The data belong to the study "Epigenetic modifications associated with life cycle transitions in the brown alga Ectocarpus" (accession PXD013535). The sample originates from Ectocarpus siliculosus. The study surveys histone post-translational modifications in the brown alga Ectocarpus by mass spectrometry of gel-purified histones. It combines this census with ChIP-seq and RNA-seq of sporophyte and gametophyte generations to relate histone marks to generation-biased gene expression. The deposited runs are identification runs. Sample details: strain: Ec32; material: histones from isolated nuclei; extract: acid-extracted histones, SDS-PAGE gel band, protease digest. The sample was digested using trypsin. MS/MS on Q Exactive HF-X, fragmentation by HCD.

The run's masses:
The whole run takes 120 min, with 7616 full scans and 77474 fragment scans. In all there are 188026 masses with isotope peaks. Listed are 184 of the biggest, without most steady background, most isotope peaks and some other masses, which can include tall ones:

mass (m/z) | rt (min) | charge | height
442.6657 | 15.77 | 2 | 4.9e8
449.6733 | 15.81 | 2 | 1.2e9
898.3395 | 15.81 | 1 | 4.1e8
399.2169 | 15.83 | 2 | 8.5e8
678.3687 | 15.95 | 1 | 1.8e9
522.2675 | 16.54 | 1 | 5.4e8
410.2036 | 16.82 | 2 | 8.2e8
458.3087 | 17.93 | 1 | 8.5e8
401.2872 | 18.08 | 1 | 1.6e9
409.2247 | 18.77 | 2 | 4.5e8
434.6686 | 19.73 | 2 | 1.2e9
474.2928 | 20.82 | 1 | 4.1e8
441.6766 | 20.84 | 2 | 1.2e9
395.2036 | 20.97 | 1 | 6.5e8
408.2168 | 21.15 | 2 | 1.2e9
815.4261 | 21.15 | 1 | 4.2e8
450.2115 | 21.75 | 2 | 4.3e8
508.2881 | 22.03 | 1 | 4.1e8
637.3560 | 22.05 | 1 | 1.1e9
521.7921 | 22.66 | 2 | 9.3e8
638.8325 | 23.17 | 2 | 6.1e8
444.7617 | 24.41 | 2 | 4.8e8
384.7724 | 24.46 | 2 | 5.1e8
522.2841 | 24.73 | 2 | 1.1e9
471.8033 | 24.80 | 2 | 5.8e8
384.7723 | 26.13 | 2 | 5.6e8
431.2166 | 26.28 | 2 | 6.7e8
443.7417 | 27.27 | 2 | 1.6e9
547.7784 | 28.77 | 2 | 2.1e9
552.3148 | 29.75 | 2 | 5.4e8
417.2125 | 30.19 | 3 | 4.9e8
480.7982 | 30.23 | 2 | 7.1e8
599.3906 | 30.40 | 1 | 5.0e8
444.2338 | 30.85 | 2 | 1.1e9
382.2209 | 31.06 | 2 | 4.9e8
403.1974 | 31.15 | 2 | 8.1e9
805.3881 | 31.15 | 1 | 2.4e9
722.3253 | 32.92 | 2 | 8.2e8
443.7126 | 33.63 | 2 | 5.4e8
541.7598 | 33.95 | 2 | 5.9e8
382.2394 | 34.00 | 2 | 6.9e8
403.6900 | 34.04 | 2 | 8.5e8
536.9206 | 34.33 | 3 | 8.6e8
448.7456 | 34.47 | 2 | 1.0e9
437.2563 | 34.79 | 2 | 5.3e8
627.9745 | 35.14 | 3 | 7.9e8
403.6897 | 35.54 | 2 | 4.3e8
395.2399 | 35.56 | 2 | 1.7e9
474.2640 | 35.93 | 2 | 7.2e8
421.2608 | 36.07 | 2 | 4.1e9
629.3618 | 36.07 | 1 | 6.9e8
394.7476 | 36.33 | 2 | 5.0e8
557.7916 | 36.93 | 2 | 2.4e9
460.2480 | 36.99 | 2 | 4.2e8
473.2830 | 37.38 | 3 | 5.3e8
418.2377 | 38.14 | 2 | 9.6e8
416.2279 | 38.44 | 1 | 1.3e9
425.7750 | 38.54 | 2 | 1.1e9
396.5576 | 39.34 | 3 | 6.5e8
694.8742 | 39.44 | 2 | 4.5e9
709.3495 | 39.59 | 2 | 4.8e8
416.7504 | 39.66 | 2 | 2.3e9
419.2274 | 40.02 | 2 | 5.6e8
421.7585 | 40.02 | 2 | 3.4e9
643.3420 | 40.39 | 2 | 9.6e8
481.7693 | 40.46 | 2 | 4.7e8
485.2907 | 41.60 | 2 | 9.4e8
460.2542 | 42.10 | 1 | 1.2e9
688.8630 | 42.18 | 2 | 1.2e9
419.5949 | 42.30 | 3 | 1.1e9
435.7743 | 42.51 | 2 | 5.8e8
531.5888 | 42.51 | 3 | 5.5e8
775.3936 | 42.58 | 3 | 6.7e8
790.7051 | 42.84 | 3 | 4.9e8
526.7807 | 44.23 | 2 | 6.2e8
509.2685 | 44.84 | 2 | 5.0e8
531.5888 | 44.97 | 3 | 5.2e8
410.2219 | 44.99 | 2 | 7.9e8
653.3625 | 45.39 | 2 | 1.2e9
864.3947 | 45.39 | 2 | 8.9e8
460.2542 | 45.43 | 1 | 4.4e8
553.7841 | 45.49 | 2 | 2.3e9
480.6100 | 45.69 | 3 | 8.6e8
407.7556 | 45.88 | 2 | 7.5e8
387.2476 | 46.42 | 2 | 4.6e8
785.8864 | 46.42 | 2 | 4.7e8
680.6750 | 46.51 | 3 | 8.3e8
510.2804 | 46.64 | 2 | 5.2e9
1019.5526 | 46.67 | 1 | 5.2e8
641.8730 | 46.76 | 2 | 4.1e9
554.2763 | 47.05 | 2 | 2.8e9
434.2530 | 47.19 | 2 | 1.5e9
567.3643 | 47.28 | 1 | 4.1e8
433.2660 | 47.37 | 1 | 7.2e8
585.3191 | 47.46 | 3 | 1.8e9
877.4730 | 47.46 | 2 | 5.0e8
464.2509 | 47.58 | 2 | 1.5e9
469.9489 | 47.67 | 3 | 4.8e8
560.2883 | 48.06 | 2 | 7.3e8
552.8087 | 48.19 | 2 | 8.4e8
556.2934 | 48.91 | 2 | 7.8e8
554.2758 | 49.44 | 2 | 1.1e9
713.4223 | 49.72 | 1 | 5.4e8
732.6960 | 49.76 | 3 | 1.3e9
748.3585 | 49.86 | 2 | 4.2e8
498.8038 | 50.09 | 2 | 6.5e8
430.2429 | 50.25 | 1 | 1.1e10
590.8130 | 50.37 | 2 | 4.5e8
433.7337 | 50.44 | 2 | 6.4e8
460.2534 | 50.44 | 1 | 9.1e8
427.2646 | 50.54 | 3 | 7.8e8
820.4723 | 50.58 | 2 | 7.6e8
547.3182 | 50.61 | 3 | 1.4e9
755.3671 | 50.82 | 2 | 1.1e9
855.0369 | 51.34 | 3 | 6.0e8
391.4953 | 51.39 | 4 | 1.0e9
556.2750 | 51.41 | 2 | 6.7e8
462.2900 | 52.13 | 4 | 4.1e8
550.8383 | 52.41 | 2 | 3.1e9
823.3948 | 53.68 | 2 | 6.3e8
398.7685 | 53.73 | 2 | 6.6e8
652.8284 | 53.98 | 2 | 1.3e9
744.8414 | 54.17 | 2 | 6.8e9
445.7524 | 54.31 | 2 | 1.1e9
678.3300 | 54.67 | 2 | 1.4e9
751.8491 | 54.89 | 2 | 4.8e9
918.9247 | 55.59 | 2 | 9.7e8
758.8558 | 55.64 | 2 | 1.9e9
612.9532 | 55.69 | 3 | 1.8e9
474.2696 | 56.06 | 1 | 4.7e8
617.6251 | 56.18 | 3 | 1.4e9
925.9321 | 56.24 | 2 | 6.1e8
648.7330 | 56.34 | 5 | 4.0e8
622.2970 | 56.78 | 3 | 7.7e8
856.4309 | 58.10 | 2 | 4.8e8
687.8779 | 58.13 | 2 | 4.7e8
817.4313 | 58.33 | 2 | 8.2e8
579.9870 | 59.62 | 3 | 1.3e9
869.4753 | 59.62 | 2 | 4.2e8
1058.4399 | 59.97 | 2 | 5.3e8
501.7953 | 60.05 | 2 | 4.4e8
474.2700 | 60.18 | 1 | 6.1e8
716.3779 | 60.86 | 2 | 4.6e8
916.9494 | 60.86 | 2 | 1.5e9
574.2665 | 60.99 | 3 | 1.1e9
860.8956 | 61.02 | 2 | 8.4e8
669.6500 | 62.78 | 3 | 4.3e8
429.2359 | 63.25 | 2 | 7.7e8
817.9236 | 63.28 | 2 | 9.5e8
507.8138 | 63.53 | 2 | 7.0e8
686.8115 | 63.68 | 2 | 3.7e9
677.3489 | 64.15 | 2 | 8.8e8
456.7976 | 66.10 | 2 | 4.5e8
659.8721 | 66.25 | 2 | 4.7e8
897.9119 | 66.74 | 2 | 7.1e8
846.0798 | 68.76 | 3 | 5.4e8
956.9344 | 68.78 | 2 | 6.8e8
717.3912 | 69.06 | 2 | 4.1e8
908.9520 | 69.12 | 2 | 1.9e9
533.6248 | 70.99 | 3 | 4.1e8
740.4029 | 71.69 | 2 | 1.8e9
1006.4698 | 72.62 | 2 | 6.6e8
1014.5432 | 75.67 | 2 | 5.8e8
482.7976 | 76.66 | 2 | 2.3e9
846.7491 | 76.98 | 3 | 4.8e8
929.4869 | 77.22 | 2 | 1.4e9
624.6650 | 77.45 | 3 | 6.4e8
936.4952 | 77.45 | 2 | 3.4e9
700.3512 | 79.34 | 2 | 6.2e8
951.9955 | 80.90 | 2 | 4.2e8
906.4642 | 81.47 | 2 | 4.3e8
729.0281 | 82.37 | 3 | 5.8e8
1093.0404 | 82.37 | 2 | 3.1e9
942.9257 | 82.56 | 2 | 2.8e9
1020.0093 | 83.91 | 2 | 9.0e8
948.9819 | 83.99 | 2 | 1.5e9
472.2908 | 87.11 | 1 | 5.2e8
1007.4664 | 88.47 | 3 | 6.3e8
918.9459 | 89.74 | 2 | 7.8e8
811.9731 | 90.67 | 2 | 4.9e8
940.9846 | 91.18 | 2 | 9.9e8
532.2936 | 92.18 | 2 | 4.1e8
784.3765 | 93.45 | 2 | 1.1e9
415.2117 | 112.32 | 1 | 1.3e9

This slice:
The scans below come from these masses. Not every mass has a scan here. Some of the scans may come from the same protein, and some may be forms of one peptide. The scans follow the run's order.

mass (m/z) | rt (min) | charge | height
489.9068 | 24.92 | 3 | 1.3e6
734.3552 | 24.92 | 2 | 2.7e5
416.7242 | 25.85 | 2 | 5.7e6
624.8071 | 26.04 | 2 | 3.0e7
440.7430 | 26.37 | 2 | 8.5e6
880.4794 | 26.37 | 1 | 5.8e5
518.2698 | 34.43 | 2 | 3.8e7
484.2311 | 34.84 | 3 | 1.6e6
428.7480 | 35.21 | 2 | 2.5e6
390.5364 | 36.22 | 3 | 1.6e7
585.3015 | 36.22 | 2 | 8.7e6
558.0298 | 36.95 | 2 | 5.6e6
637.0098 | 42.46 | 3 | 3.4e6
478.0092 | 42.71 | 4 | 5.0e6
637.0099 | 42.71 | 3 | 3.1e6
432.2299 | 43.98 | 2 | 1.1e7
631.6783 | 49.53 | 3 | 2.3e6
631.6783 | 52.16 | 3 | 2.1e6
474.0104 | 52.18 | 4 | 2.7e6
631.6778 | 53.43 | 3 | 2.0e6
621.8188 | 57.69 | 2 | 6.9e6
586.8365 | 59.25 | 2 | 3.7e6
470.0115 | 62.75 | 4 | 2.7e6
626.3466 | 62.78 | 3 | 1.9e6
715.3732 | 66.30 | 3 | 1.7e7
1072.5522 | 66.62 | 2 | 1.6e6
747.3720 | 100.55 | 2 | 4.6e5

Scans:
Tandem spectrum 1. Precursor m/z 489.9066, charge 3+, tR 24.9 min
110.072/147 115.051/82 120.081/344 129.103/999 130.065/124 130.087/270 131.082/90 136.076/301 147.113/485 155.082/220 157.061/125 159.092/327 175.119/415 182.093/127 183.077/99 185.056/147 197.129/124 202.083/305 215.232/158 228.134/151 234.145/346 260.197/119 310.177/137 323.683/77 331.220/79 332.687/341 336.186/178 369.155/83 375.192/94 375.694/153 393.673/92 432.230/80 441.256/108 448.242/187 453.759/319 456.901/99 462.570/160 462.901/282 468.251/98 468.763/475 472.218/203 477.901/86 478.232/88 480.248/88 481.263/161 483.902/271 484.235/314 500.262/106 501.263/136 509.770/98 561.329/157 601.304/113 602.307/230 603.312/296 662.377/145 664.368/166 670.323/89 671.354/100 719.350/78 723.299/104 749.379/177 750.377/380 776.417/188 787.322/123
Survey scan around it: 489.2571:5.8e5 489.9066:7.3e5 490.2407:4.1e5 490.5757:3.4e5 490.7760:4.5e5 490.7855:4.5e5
Assigned peaks:
129.103 y1-H2O
130.087 y1-NH3
136.076 Imm-Y
147.113 y1
159.092 Imm-W
182.093 b2-H2O
183.077 b2-NH3
310.177 y2
323.683 y5-H2O^2
332.687 y5^2
369.155 b3-NH3
393.673 b6-H2O^2
468.251 y7^2
483.902 parent-H2O^3
484.235 parent-NH3^3
664.368 y5
670.323 y10^2
787.322 b6-NH3
Hits:
1) QAWM(+15.99)RDPEKYK (prob. 0.99)

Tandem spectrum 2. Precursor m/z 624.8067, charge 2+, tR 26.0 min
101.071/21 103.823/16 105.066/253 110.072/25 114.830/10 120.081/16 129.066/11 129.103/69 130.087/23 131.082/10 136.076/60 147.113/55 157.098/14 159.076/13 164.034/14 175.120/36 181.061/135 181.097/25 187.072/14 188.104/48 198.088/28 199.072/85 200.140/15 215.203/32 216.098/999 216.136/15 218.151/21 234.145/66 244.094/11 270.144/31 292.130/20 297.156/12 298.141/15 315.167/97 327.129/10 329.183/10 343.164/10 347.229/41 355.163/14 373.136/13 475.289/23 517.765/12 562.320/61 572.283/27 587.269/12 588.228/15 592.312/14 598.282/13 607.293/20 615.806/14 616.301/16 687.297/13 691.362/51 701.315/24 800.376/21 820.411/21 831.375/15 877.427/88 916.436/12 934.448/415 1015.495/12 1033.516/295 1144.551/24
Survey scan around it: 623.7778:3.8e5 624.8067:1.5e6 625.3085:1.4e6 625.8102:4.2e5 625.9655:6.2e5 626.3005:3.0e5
Assigned peaks:
101.071 Imm-Q
129.103 y1-H2O
130.087 y1-NH3
147.113 y1
157.098 internal VG
159.076 internal GE-CO
187.072 internal GE
188.104 a2
198.088 b2-H2O
199.072 b2-NH3
216.098 b2
216.136 y2-H2O
234.145 y2
244.094 internal GGE
297.156 b3-H2O
298.141 b3-NH3
315.167 b3
329.183 internal SQL
343.164 internal VGGE
347.229 y3
355.163 b4-NH3
373.136 internal GGEE
475.289 y4
562.320 y5
572.283 y11-H2O^2
615.806 parent-H2O^2
616.301 parent-NH3^2
687.297 b7
691.362 y6
820.411 y7
877.427 y8
916.436 y9-H2O
934.448 y9
1033.516 y10
1144.551 y11-NH3
Hits:
1) SQVGGEESQLSK (prob. 0.99)

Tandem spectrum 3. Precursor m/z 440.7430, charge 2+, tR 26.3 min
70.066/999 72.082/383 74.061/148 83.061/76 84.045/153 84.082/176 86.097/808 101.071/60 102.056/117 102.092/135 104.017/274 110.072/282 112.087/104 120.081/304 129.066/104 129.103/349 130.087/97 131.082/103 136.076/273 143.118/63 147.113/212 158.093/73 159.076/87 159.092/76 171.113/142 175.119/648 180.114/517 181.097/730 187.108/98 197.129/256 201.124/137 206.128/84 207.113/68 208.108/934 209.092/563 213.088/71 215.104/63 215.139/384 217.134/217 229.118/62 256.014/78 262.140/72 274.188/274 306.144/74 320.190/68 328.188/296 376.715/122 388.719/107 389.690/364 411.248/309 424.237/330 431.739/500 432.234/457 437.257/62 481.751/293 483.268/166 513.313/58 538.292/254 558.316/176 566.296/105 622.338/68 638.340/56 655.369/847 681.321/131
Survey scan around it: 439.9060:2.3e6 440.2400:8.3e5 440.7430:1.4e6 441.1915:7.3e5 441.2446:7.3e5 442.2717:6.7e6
Assigned peaks:
70.066 Imm-P
72.082 Imm-V
84.045 Imm-Q-NH3
101.071 a1
110.072 Imm-H
112.087 Imm-R-NH3
120.081 Imm-F
158.093 y1-NH3
175.119 y1
208.108 b2-H2O
209.092 b2-NH3
274.188 y2
306.144 b3-NH3
328.188 y5^2
376.715 y6^2
411.248 y3
431.739 parent-H2O^2
432.234 parent-NH3^2
558.316 y4
638.340 y5-NH3
655.369 y5
Hits:
1) QPPFHVR (prob. 0.99)

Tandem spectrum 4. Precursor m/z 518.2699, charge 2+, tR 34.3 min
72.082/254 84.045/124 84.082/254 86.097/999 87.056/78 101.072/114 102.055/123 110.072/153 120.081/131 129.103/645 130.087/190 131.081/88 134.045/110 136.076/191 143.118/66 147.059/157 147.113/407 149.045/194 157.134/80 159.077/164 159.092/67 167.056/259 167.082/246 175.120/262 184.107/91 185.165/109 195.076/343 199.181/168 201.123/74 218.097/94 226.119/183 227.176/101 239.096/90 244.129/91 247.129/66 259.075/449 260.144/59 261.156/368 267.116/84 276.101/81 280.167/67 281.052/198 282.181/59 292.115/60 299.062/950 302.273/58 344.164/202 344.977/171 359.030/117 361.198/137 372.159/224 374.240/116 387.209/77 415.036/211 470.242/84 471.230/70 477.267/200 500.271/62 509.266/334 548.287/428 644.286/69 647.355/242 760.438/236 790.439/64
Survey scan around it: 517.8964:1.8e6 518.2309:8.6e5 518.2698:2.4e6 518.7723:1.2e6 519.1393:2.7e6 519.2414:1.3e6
Assigned peaks: -
Hits: none found

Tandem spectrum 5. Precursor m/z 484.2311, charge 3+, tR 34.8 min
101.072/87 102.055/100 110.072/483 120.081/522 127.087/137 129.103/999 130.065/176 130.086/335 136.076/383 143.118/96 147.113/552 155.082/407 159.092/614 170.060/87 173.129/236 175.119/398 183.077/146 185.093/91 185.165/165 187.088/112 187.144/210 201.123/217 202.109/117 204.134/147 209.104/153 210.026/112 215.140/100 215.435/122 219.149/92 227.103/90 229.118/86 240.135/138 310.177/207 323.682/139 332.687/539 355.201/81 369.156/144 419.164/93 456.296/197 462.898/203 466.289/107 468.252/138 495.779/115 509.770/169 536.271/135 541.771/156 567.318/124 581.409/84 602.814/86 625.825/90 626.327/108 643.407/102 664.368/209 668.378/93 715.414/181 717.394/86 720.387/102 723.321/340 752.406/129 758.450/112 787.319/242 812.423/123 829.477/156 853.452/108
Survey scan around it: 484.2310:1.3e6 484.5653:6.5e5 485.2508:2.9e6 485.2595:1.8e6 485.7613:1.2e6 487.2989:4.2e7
Compared with scan 1, this peptide measures about 17.03 Da lighter. Shared peaks include that scan's y1, y2, y5, y5^2 and y7^2.
Assigned peaks:
101.072 Imm-Q
102.055 Imm-E
129.103 y1-H2O
130.086 y1-NH3
136.076 Imm-Y
147.113 y1
155.082 a2
159.092 Imm-W
183.077 b2
310.177 y2
323.682 y5-H2O^2
332.687 y5^2
355.201 internal PEK
369.156 b3
462.898 parent-CH4SO^3
468.252 y7^2
509.770 y8-CH4SO^2
541.771 y8^2
567.318 y4
664.368 y5
723.321 b6-CH4SO
787.319 b6
Hits:
1) (-17.03)-QAWM(+15.99)RDPEKYK (prob. 0.99)

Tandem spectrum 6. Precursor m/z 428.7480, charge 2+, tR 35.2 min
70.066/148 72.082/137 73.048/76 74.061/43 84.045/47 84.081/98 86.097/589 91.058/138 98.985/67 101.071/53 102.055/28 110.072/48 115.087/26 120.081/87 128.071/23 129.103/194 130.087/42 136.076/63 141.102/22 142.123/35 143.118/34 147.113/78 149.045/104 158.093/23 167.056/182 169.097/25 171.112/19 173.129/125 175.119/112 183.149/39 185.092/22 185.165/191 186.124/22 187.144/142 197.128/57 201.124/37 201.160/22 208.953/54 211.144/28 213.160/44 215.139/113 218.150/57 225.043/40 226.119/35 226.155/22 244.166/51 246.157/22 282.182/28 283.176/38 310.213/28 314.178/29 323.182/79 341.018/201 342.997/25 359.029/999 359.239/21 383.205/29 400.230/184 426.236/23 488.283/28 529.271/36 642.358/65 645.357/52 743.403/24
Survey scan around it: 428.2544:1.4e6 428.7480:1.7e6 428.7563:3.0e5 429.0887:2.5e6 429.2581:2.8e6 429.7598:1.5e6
Assigned peaks:
70.066 Imm-P
74.061 Imm-T
84.045 Imm-E-H2O
86.097 Imm-L/I
102.055 Imm-E
158.093 y1-NH3
175.119 y1
187.144 a2
197.128 b2-H2O
215.139 b2
226.119 internal PGA
246.157 y2
310.213 b3-H2O
383.205 y4-NH3
400.230 y4
529.271 y5
642.358 y6
743.403 y7
Hits:
1) ITLEPGAR (prob. 0.99)

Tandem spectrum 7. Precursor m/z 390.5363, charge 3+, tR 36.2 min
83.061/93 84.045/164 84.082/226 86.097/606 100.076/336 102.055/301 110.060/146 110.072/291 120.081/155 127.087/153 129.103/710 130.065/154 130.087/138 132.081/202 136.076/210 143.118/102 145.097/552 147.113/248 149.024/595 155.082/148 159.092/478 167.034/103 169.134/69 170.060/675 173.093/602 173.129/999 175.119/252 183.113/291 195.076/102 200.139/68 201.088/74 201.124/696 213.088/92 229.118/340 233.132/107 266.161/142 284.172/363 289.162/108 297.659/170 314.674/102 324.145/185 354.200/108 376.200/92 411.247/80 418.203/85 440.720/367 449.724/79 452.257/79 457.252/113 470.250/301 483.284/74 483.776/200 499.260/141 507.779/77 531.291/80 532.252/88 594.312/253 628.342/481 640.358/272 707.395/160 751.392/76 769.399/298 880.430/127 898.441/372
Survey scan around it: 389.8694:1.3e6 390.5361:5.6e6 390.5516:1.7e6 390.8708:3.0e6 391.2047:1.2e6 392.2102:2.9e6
Assigned peaks:
84.045 Imm-E-H2O
84.082 Imm-K-NH3
86.097 Imm-L/I
102.055 Imm-E
110.072 Imm-H
129.103 y1-H2O
130.087 y1-NH3
145.097 a2
147.113 y1
155.082 b2-H2O
159.092 Imm-W
173.093 b2
266.161 y2-H2O
284.172 y2
376.200 y6-H2O^2
440.720 y7-H2O^2
449.724 y7^2
470.250 y3
499.260 y8^2
640.358 y5
751.392 y6-H2O
769.399 y6
880.430 y7-H2O
898.441 y7
Hits:
1) ATVEEGIWHK (prob. 0.99)

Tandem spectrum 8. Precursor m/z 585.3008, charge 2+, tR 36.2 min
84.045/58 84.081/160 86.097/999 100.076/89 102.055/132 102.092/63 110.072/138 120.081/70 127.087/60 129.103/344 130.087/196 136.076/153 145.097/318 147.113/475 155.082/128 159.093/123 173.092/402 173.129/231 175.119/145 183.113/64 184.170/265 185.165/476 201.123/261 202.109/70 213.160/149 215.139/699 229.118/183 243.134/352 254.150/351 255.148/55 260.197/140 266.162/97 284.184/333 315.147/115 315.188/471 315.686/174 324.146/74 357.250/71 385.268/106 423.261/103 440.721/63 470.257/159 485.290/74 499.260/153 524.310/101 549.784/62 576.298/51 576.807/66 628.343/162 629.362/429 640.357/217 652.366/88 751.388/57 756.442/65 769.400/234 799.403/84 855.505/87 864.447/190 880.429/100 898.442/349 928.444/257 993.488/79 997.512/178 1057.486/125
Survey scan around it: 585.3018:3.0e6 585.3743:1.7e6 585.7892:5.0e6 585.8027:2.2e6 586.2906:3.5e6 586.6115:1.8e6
The same neutral mass as scan 7, at another charge and at about the same time. Shared peaks include scan 7's b2, y1, y3, y5, y6, y7 and y8^2.
Assigned peaks:
84.045 Imm-E-H2O
84.081 Imm-K-NH3
86.097 Imm-L/I
102.055 Imm-E
110.072 Imm-H
129.103 y1-H2O
130.087 y1-NH3
145.097 a2
147.113 y1
155.082 b2-H2O
159.093 Imm-W
173.092 b2
254.150 b3-H2O
266.162 y2-H2O
440.721 y7-H2O^2
470.257 y3
499.260 y8^2
549.784 y9^2
576.298 parent-H2O^2
640.357 y5
751.388 y6-H2O
769.400 y6
880.429 y7-H2O
898.442 y7
997.512 y8
Hits:
1) ATVEEGIWHK (prob. 0.99)
Another precursor seems to contribute: LEEM(+15.99)QTYLK, charge 2, m/z 585.79; its peaks: b2 243.134, y2 260.197, y3 423.261, y4 524.310, y5 652.366, y6 799.403, y7 928.444, y8 1057.486

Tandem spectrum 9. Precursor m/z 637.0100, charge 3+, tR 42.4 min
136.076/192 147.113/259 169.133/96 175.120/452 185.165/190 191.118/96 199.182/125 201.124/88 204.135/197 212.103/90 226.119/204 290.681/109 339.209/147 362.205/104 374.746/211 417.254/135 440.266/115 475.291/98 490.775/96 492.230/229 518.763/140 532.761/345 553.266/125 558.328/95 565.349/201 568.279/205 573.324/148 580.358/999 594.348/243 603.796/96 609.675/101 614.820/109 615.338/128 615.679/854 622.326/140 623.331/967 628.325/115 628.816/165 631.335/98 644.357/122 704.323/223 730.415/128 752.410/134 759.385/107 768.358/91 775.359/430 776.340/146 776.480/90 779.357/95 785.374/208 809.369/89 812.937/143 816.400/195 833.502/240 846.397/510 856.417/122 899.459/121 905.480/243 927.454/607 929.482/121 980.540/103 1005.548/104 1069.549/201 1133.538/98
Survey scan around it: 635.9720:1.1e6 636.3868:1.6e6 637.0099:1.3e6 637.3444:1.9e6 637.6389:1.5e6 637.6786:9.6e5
Assigned peaks:
147.113 y1
185.165 a2
204.135 y2
290.681 b5^2
339.209 b6^2
362.205 y4
417.254 b8^2
475.291 y5
490.775 b9^2
558.328 y6-CH4SO
580.358 b5
615.679 parent-CH4SO^3
622.326 y6
631.335 parent-NH3^3
644.357 b12^2
752.410 y8-CH4SO
759.385 y7
776.480 b7
816.400 y8
833.502 b8
929.482 y9
980.540 b9
1069.549 y11-CH4SO
1133.538 y11
Hits:
1) IVRPNPVGM(+15.99)LGHM(+15.99)LGTGK (prob. 0.99)

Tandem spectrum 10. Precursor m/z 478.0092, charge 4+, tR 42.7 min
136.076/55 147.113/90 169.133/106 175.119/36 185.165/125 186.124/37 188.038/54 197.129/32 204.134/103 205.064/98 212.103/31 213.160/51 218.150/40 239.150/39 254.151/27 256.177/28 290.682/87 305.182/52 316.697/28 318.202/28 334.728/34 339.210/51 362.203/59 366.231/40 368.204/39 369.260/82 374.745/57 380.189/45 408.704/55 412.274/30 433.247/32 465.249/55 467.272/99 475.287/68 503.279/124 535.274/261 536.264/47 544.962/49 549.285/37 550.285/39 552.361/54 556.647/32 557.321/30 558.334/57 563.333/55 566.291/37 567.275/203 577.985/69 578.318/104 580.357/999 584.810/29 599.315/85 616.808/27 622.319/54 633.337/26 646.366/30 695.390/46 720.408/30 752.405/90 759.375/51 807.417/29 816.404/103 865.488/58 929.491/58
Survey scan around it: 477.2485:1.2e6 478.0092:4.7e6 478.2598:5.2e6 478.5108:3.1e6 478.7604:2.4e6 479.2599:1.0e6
The same neutral mass as scan 9, at another charge and at about the same time. Shared peaks include that scan's y1, y2, y4, y5, y6, y7, y8 and y9.
Assigned peaks:
147.113 y1
169.133 internal PV-CO
185.165 a2
186.124 y2-H2O
197.129 internal PV
204.134 y2
205.064 internal GM(+15.99)
212.103 internal PN
213.160 b2
254.151 internal PVG
256.177 internal VR
290.682 b5^2
305.182 y3
339.210 b6^2
362.203 y4
368.204 internal RPN
369.260 b3
380.189 y7^2
408.704 y8^2
433.247 y9-CH4SO^2
465.249 y9^2
467.272 internal VRPN
475.287 y5
535.274 y11-CH4SO^2
552.361 a5
563.333 b5-NH3
566.291 y16^3
567.275 y11^2
580.357 b5
584.810 y12-CH4SO^2
599.315 y17^3
616.808 y12^2
622.319 y6
752.405 y8-CH4SO
759.375 y7
816.404 y8
865.488 y9-CH4SO
929.491 y9
Hits:
1) IVRPNPVGM(+15.99)LGHM(+15.99)LGTGK (prob. 0.99)

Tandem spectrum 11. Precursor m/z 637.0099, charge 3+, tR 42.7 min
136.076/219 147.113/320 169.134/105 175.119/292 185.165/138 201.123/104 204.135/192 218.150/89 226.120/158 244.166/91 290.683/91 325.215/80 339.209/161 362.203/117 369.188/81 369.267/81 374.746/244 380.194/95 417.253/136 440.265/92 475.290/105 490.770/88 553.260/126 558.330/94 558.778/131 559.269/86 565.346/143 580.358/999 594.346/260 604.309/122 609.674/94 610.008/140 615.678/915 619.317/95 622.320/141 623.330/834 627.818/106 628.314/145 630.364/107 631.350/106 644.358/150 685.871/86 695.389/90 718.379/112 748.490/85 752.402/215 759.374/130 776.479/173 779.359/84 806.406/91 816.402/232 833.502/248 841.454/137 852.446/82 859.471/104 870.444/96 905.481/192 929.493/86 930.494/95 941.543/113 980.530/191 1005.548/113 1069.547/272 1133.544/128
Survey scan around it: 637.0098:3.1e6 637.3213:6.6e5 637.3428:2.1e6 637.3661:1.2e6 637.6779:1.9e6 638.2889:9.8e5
The same neutral mass as scan 10, at another charge and at about the same time. The peaks in common include scan 10's y2, y4, y5, y6, y7, y7^2, y8 and y9.
Assigned peaks:
147.113 y1
185.165 a2
204.135 y2
290.683 b5^2
339.209 b6^2
362.203 y4
369.267 b3
380.194 y7^2
417.253 b8^2
475.290 y5
490.770 b9^2
580.358 b5
604.309 y6-H2O
615.678 parent-CH4SO^3
622.320 y6
644.358 b12^2
695.389 y7-CH4SO
752.402 y8-CH4SO
759.374 y7
776.479 b7
816.402 y8
833.502 b8
929.493 y9
930.494 y9 isotope
980.530 b9
1069.547 y11-CH4SO
1133.544 y11
Hits:
1) IVRPNPVGM(+15.99)LGHM(+15.99)LGTGK (prob. 0.99)

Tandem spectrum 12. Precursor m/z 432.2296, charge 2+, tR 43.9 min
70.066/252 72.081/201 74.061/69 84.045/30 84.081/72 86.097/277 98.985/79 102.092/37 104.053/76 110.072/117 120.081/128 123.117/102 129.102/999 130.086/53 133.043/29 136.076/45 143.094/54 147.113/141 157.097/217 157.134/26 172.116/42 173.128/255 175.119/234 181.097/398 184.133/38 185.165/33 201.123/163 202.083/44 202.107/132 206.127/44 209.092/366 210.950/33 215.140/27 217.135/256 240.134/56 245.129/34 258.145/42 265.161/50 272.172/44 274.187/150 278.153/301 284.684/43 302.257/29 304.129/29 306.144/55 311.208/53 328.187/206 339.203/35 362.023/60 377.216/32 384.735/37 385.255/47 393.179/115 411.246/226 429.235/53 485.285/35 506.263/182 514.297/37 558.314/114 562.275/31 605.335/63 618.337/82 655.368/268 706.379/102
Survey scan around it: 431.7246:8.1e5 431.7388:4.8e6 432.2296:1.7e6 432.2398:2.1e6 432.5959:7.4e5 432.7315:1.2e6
Relative to scan 3, this peptide measures about 17.03 Da lighter. The peaks in common include that scan's y1, y2, y3, y4, y5 and y5^2.
Assigned peaks:
70.066 Imm-P
72.081 Imm-V
84.045 a1
110.072 Imm-H
120.081 Imm-F
175.119 y1
181.097 a2
209.092 b2
274.187 y2
278.153 a3
306.144 b3
328.187 y5^2
411.246 y3
558.314 y4
655.368 y5
Hits:
1) (-17.03)-QPPFHVR (prob. 0.99)
Another precursor seems to contribute: GVTVIDMK, charge 2, m/z 431.74; its peaks: y1 147.113, b2 157.097, b3 258.145, y3 393.179, y4 506.263, y5 605.335, y6 706.379

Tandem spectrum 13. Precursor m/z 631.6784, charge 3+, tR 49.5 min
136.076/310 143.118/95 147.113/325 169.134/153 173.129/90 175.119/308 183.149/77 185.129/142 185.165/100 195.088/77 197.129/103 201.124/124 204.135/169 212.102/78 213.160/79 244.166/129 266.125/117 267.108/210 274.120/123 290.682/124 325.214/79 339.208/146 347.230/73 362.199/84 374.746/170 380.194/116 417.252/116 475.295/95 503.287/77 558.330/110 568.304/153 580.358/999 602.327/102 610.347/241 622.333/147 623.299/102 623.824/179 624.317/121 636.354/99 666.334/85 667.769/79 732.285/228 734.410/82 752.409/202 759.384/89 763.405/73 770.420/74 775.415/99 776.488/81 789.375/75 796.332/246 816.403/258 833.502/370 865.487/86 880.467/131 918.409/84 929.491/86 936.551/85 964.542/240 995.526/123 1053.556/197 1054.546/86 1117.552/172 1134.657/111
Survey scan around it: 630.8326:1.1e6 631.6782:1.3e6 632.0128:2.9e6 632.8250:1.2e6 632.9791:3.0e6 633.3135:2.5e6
Relative to scan 10, this peptide measures about 15.99 Da lighter. Recurring here: that scan's y2, y4, y5, y6, y7, y7^2, y8 and y9.
Assigned peaks:
147.113 y1
169.134 internal PV-CO
185.165 a2
195.088 internal GH
197.129 internal PV
204.135 y2
212.102 internal PN
213.160 b2
290.682 b5^2
339.208 b6^2
362.199 y4
380.194 y7^2
417.252 b8^2
475.295 y5
580.358 b5
610.347 parent-CH4SO^3
622.333 y6
636.354 b12^2
752.409 y8-CH4SO
759.384 y7
776.488 b7
816.403 y8
833.502 b8
865.487 y9-CH4SO
929.491 y9
936.551 a9
964.542 b9
1053.556 y11-CH4SO
1117.552 y11
1134.657 b11
Hits:
1) IVRPNPVGMLGHM(+15.99)LGTGK (prob. 0.99)

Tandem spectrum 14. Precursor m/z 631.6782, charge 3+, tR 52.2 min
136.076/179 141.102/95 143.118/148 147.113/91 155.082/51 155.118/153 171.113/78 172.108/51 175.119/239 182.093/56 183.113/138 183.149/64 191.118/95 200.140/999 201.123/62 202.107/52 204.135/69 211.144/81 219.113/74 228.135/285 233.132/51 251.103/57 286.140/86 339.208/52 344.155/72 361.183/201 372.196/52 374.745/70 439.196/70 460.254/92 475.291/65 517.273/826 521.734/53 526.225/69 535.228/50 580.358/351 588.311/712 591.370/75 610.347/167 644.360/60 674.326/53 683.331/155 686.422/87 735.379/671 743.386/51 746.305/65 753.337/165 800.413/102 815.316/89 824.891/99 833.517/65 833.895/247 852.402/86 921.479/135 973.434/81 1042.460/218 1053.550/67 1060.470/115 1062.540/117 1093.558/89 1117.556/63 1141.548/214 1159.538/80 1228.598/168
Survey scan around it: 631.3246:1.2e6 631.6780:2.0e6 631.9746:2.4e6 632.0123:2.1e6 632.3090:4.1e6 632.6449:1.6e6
Same precursor as scan 13, but 3 min later. A modification may sit on another residue here, which would move the fragments between the two sites. Shared peaks include that scan's b5, b6^2, y1, y2, y5 and y11.
Assigned peaks:
147.113 y1
204.135 y2
339.208 b6^2
372.196 y7^2
475.291 y5
580.358 b5
588.311 y6-H2O
610.347 parent-CH4SO^3
644.360 b12^2
743.386 y7
800.413 y8
1053.550 y11-CH4SO
1117.556 y11
Hits:
1) IVRPNPVGM(+15.99)LGHMLGTGK (prob. 0.99)

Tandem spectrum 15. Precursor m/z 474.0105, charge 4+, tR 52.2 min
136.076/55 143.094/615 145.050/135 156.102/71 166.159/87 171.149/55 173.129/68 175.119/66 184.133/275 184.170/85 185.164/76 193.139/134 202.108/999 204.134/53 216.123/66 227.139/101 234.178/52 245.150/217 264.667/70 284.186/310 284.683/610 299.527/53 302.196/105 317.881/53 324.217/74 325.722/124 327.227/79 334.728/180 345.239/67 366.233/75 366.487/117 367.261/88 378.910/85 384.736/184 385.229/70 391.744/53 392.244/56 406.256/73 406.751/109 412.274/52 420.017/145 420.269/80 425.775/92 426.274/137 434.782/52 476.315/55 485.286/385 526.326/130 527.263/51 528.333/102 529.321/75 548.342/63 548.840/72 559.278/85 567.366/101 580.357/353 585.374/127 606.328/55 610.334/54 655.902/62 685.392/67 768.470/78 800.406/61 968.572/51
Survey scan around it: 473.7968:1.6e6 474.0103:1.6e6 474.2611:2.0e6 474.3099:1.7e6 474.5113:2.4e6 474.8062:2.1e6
The same neutral mass as scan 14, at another charge and at about the same time. The peaks in common include scan 14's b5, y2 and y8.
Assigned peaks:
185.164 a2
204.134 y2
559.278 y11^2
580.357 b5
606.328 y6
800.406 y8
Hits:
1) IVRPNPVGM(+15.99)LGHMLGTGK (prob. 0.90)

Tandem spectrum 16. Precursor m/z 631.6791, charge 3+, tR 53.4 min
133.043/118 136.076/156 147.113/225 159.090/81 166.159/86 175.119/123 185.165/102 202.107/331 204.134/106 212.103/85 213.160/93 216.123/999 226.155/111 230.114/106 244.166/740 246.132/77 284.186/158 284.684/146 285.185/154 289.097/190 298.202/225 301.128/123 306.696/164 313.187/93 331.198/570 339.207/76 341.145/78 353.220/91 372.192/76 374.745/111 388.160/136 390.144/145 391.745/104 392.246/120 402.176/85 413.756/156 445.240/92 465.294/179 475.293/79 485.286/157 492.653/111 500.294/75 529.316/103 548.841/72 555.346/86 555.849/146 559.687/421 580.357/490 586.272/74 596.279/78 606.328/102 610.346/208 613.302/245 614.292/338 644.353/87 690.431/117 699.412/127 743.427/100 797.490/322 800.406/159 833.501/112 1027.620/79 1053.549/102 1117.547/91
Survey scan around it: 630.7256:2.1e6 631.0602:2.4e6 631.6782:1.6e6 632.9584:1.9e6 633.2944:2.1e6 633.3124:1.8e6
Same precursor as scan 13, but 4 min later. A modification may sit on another residue here, which would move the fragments between the two sites. Shared peaks include that scan's b2, b5, b6^2, b8, y1, y2, y5 and y11.
Assigned peaks:
147.113 y1
185.165 a2
204.134 y2
213.160 b2
339.207 b6^2
475.293 y5
580.357 b5
606.328 y6
610.346 parent-CH4SO^3
644.353 b12^2
800.406 y8
833.501 b8
1053.549 y11-CH4SO
1117.547 y11
Hits:
1) IVRPNPVGM(+15.99)LGHMLGTGK (prob. 0.99)

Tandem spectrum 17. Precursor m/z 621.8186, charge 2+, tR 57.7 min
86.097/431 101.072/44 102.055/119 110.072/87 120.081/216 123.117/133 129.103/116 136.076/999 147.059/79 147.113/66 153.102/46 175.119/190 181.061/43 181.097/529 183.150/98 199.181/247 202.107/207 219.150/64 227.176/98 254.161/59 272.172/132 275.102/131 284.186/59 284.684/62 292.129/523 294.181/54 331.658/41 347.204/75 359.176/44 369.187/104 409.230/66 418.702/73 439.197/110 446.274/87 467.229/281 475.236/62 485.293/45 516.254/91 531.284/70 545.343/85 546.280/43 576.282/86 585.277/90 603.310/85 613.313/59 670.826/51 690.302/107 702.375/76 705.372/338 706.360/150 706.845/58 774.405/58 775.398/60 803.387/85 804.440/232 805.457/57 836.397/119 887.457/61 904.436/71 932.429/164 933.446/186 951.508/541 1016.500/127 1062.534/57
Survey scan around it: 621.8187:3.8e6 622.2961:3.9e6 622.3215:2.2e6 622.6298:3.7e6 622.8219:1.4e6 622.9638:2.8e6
Assigned peaks:
101.072 Imm-Q
120.081 Imm-F
136.076 Imm-Y
175.119 y1
275.102 b2-NH3
292.129 b2
347.204 y3
359.176 internal VC(+57.02)V
439.197 b3
446.274 y4
531.284 y9-H2O^2
545.343 y5
705.372 y6
804.440 y7
951.508 y8
1062.534 y9-NH3
Hits:
1) YQFVC(+57.02)VVATR (prob. 0.99)
Another precursor seems to contribute: LIENAVADLER, charge 2, m/z 621.84; its peaks: b2 227.176, y5 603.310, y6 702.375, y8 887.457, y9 1016.500

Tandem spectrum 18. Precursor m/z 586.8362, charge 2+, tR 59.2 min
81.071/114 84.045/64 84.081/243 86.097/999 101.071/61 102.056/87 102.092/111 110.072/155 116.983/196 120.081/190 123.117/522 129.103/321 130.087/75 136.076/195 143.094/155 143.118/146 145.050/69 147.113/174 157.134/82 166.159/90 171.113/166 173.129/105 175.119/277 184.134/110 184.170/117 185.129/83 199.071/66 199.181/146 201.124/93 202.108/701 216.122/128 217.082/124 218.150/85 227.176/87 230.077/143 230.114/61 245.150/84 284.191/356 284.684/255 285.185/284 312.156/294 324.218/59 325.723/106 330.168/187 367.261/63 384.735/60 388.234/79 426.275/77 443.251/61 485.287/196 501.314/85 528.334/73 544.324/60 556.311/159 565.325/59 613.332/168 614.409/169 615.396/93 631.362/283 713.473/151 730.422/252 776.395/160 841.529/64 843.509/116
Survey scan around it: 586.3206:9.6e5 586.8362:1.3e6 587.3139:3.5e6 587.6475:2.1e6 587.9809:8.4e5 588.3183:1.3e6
Assigned peaks:
84.045 Imm-Q-NH3
86.097 Imm-L/I
101.071 Imm-Q
175.119 y1
199.071 b2-H2O
217.082 b2
312.156 b3-H2O
330.168 b3
443.251 b4
544.324 y5
631.362 y6
730.422 y7
843.509 y8
Hits:
1) DTLLVSAVQAR (prob. 0.90)

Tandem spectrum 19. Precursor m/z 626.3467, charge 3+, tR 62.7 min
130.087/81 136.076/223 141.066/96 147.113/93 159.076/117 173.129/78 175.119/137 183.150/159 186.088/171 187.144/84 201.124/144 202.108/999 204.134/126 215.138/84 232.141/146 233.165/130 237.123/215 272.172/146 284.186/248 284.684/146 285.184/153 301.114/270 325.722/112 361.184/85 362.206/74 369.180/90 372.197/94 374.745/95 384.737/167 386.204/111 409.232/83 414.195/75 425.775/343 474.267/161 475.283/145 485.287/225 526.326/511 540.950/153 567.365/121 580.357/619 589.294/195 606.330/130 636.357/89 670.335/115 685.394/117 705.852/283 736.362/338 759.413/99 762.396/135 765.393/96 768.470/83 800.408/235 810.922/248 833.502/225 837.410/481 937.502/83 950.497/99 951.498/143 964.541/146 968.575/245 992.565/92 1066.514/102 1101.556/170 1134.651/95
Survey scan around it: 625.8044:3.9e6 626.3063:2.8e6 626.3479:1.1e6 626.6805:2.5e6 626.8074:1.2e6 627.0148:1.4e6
Compared with scan 14, this peptide measures about 15.99 Da lighter. The peaks in common include scan 14's b5, y1, y2, y5, y7^2 and y8. Moved by the same mass, divided by the ion's charge: scan 14's b12^2 to 636.357, y11 to 1101.556.
Assigned peaks:
130.087 y1-NH3
147.113 y1
204.134 y2
362.206 y4
372.197 y7^2
475.283 y5
580.357 b5
606.330 y6
636.357 b12^2
800.408 y8
833.502 b8
964.541 b9
1101.556 y11
1134.651 b11
Hits:
1) IVRPNPVGMLGHMLGTGK (prob. 0.99)
Another precursor seems to contribute: GGADLTFDIEGR, charge 2, m/z 625.81; its peaks: y1 175.119, b3 186.088, y2 232.141, b4 301.114, y3 361.184, y4 474.267, y5 589.294, y6 736.362, y7 837.410, y8 950.497

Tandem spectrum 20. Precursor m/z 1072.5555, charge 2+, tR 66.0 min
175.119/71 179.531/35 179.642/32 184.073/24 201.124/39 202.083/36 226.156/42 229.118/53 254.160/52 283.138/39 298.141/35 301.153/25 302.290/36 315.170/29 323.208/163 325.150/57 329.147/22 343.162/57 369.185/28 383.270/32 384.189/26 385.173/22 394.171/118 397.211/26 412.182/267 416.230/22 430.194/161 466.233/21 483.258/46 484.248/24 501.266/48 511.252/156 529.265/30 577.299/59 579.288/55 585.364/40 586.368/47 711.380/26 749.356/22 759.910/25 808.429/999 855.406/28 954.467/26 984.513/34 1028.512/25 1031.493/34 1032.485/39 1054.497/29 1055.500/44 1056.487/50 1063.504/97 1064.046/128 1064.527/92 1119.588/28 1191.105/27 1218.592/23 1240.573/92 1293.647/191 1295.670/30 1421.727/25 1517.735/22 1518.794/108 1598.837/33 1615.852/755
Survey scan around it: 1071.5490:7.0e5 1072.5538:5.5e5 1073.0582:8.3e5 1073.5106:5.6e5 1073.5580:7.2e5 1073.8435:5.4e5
Assigned peaks:
175.119 y1
184.073 internal NS-H2O
201.124 a2
202.083 internal NS
226.156 internal PK
229.118 b2
283.138 internal VNS-H2O
301.153 internal VNS
315.170 a3
323.208 internal PPK
325.150 b3-H2O
343.162 b3
412.182 b4-H2O
416.230 y4
430.194 b4
501.266 a5
511.252 b5-H2O
529.265 b5
579.288 y5
711.380 y12^2
759.910 y13^2
808.429 y14^2
855.406 y7
954.467 y8
1064.046 parent-NH3^2
1293.647 y11
1421.727 y12
1518.794 y13
1598.837 y14-NH3
1615.852 y14
Hits:
1) EVNSVPPKPLEVFEYGPSR (prob. 0.99)

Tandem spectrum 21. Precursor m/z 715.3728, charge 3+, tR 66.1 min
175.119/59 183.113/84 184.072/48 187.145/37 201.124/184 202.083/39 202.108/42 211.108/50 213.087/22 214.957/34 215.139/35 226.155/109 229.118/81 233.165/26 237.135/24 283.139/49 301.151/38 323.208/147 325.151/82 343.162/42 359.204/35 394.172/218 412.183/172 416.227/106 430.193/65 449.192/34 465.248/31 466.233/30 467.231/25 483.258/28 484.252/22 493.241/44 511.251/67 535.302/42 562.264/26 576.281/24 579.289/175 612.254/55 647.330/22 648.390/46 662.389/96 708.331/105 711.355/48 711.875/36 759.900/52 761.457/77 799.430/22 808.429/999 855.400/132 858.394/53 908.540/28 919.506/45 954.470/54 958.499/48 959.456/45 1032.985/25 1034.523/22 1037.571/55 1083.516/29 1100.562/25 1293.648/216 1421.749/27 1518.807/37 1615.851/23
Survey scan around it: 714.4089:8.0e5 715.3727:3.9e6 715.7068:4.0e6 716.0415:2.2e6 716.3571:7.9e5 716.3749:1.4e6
The same neutral mass as scan 20, in a different charge state and at about the same time. Shared peaks include that scan's y7, y8, y11, y12, y13, y13^2, y14 and y14^2.
Assigned peaks:
175.119 y1
184.072 internal NS-H2O
201.124 a2
202.083 internal NS
211.108 b2-H2O
226.155 internal PK
229.118 b2
283.139 internal VNS-H2O
301.151 internal VNS
323.208 internal PPK
325.151 b3-H2O
343.162 b3
359.204 y3
412.183 b4-H2O
416.227 y4
430.193 b4
511.251 b5-H2O
562.264 y5-NH3
579.289 y5
647.330 y11^2
662.389 internal PPKPLE
708.331 y6
759.900 y13^2
799.430 y14-H2O^2
808.429 y14^2
855.400 y7
954.470 y8
958.499 y17^2
1083.516 y9
1293.648 y11
1421.749 y12
1518.807 y13
1615.851 y14
Hits:
1) EVNSVPPKPLEVFEYGPSR (prob. 0.99)

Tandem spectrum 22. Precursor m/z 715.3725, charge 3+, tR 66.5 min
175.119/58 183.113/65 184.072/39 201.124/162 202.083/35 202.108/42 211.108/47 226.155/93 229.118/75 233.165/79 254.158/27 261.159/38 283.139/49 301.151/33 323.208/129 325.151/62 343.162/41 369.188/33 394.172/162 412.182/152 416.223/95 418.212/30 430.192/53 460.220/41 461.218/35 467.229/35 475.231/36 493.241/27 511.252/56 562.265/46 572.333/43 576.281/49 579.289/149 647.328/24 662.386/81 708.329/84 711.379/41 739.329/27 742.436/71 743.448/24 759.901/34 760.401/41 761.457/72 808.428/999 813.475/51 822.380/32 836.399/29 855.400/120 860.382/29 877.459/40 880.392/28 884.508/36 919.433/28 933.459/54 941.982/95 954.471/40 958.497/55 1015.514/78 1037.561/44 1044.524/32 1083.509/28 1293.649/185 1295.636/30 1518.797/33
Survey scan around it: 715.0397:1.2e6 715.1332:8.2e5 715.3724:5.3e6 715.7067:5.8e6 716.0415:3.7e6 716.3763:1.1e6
Same neutral mass as scan 20, at another charge and at about the same time. Shared peaks include that scan's y5, y7, y8, y11, y12^2, y13, y13^2 and y14^2.
Assigned peaks:
175.119 y1
184.072 internal NS-H2O
201.124 a2
202.083 internal NS
211.108 b2-H2O
226.155 internal PK
229.118 b2
283.139 internal VNS-H2O
301.151 internal VNS
323.208 internal PPK
325.151 b3-H2O
343.162 b3
412.182 b4-H2O
416.223 y4
430.192 b4
511.252 b5-H2O
562.265 y5-NH3
579.289 y5
647.328 y11^2
662.386 internal PPKPLE
708.329 y6
711.379 y12^2
759.901 y13^2
760.401 y13^2 isotope
808.428 y14^2
855.400 y7
933.459 b17-NH3^2
941.982 b17^2
954.471 y8
958.497 y17^2
1083.509 y9
1293.649 y11
1518.797 y13
Hits:
1) EVNSVPPKPLEVFEYGPSR (prob. 0.99)

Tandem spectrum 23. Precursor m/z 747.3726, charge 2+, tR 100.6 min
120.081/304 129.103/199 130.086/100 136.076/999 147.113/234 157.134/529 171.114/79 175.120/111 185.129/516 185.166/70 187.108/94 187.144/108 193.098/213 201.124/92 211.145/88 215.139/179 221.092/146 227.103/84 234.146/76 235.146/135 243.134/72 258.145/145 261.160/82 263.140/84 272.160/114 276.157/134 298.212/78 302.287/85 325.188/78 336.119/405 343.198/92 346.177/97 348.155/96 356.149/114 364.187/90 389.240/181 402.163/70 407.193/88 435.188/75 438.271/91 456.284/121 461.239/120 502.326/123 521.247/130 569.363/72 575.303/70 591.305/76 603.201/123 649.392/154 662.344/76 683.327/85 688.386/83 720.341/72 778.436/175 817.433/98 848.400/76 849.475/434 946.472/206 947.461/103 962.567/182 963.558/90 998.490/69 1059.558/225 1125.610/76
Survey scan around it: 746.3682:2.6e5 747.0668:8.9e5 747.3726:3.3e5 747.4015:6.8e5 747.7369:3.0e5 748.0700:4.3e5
Assigned peaks:
129.103 y1-H2O
130.086 y1-NH3
136.076 Imm-Y
147.113 y1
193.098 a2
221.092 b2
336.119 b3
407.193 a4
435.188 b4
575.303 y5
688.386 y6
817.433 y7
946.472 y8
1059.558 y9
Hits:
1) GYDVLEELEDALK (prob. 0.99)
Another precursor seems to contribute: AIITGITGQDGSYLAEFLLEK, charge 3, m/z 747.07; its peaks: b2 185.129, y2 276.157, b3 298.212, y3 389.240, b5 456.284, y4 502.326, b6 569.363, y5 649.392, y6 778.436, y7 849.475

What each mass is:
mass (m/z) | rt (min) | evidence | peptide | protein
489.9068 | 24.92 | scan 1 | QAWM(+15.99)RDPEKYK | Uncharacterized protein (D7FKB3)
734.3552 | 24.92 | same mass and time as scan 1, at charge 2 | QAWM(+15.99)RDPEKYK | Uncharacterized protein (D7FKB3)
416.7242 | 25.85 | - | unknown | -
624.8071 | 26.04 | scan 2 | SQVGGEESQLSK | Uncharacterized protein (D7FKB3)
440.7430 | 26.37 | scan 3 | QPPFHVR | Uncharacterized protein (D7FKB3)
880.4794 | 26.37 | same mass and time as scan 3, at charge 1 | QPPFHVR | Uncharacterized protein (D7FKB3)
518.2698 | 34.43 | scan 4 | unknown | -
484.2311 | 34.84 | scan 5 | (-17.03)-QAWM(+15.99)RDPEKYK | Uncharacterized protein (D7FKB3)
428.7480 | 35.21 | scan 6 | ITLEPGAR | OST48
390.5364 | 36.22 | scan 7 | ATVEEGIWHK | Uncharacterized protein (D7FKB3)
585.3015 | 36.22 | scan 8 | ATVEEGIWHK | Uncharacterized protein (D7FKB3)
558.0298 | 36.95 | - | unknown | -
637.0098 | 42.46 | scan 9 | IVRPNPVGM(+15.99)LGHM(+15.99)LGTGK | Uncharacterized protein (D7FKB3)
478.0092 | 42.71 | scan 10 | IVRPNPVGM(+15.99)LGHM(+15.99)LGTGK | Uncharacterized protein (D7FKB3)
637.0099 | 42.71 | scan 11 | IVRPNPVGM(+15.99)LGHM(+15.99)LGTGK | Uncharacterized protein (D7FKB3)
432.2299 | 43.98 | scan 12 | (-17.03)-QPPFHVR | Uncharacterized protein (D7FKB3)
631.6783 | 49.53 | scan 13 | IVRPNPVGMLGHM(+15.99)LGTGK | Uncharacterized protein (D7FKB3)
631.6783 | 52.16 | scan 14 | IVRPNPVGM(+15.99)LGHMLGTGK | Uncharacterized protein (D7FKB3)
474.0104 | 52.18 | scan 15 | IVRPNPVGM(+15.99)LGHMLGTGK | Uncharacterized protein (D7FKB3)
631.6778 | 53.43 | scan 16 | IVRPNPVGM(+15.99)LGHMLGTGK | Uncharacterized protein (D7FKB3)
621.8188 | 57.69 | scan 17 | YQFVC(+57.02)VVATR | Uncharacterized protein (D7FKB3)
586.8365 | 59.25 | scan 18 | DTLLVSAVQAR | OST48
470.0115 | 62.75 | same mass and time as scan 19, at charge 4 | IVRPNPVGMLGHMLGTGK | Uncharacterized protein (D7FKB3)
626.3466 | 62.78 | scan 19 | IVRPNPVGMLGHMLGTGK | Uncharacterized protein (D7FKB3)
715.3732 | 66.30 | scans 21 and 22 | EVNSVPPKPLEVFEYGPSR | Uncharacterized protein (D7FKB3)
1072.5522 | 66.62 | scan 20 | EVNSVPPKPLEVFEYGPSR | Uncharacterized protein (D7FKB3)
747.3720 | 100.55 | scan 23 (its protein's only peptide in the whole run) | GYDVLEELEDALK | Poly [ADP-ribose] polymerase (D7FK77) (rests on one peptide)

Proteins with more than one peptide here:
- Scans 1, 2, 3, 5, 7, 8, 9, 10, 11, 12, 13, 14, 15, 16, 17, 19, 20, 21 and 22: 7 peptides of Uncharacterized protein (Esi_0143_0009, D7FKB3). These scans cover residues 74-135 and 145-169 of its 317 residues.
- Scans 6 and 18: 2 peptides of Dolichyl-diphosphooligosaccharide--protein glycosyltransferase 48 kDa subunit (OST48, D7G8P3). These scans cover residues 250-260 and 391-398 of its 486 residues.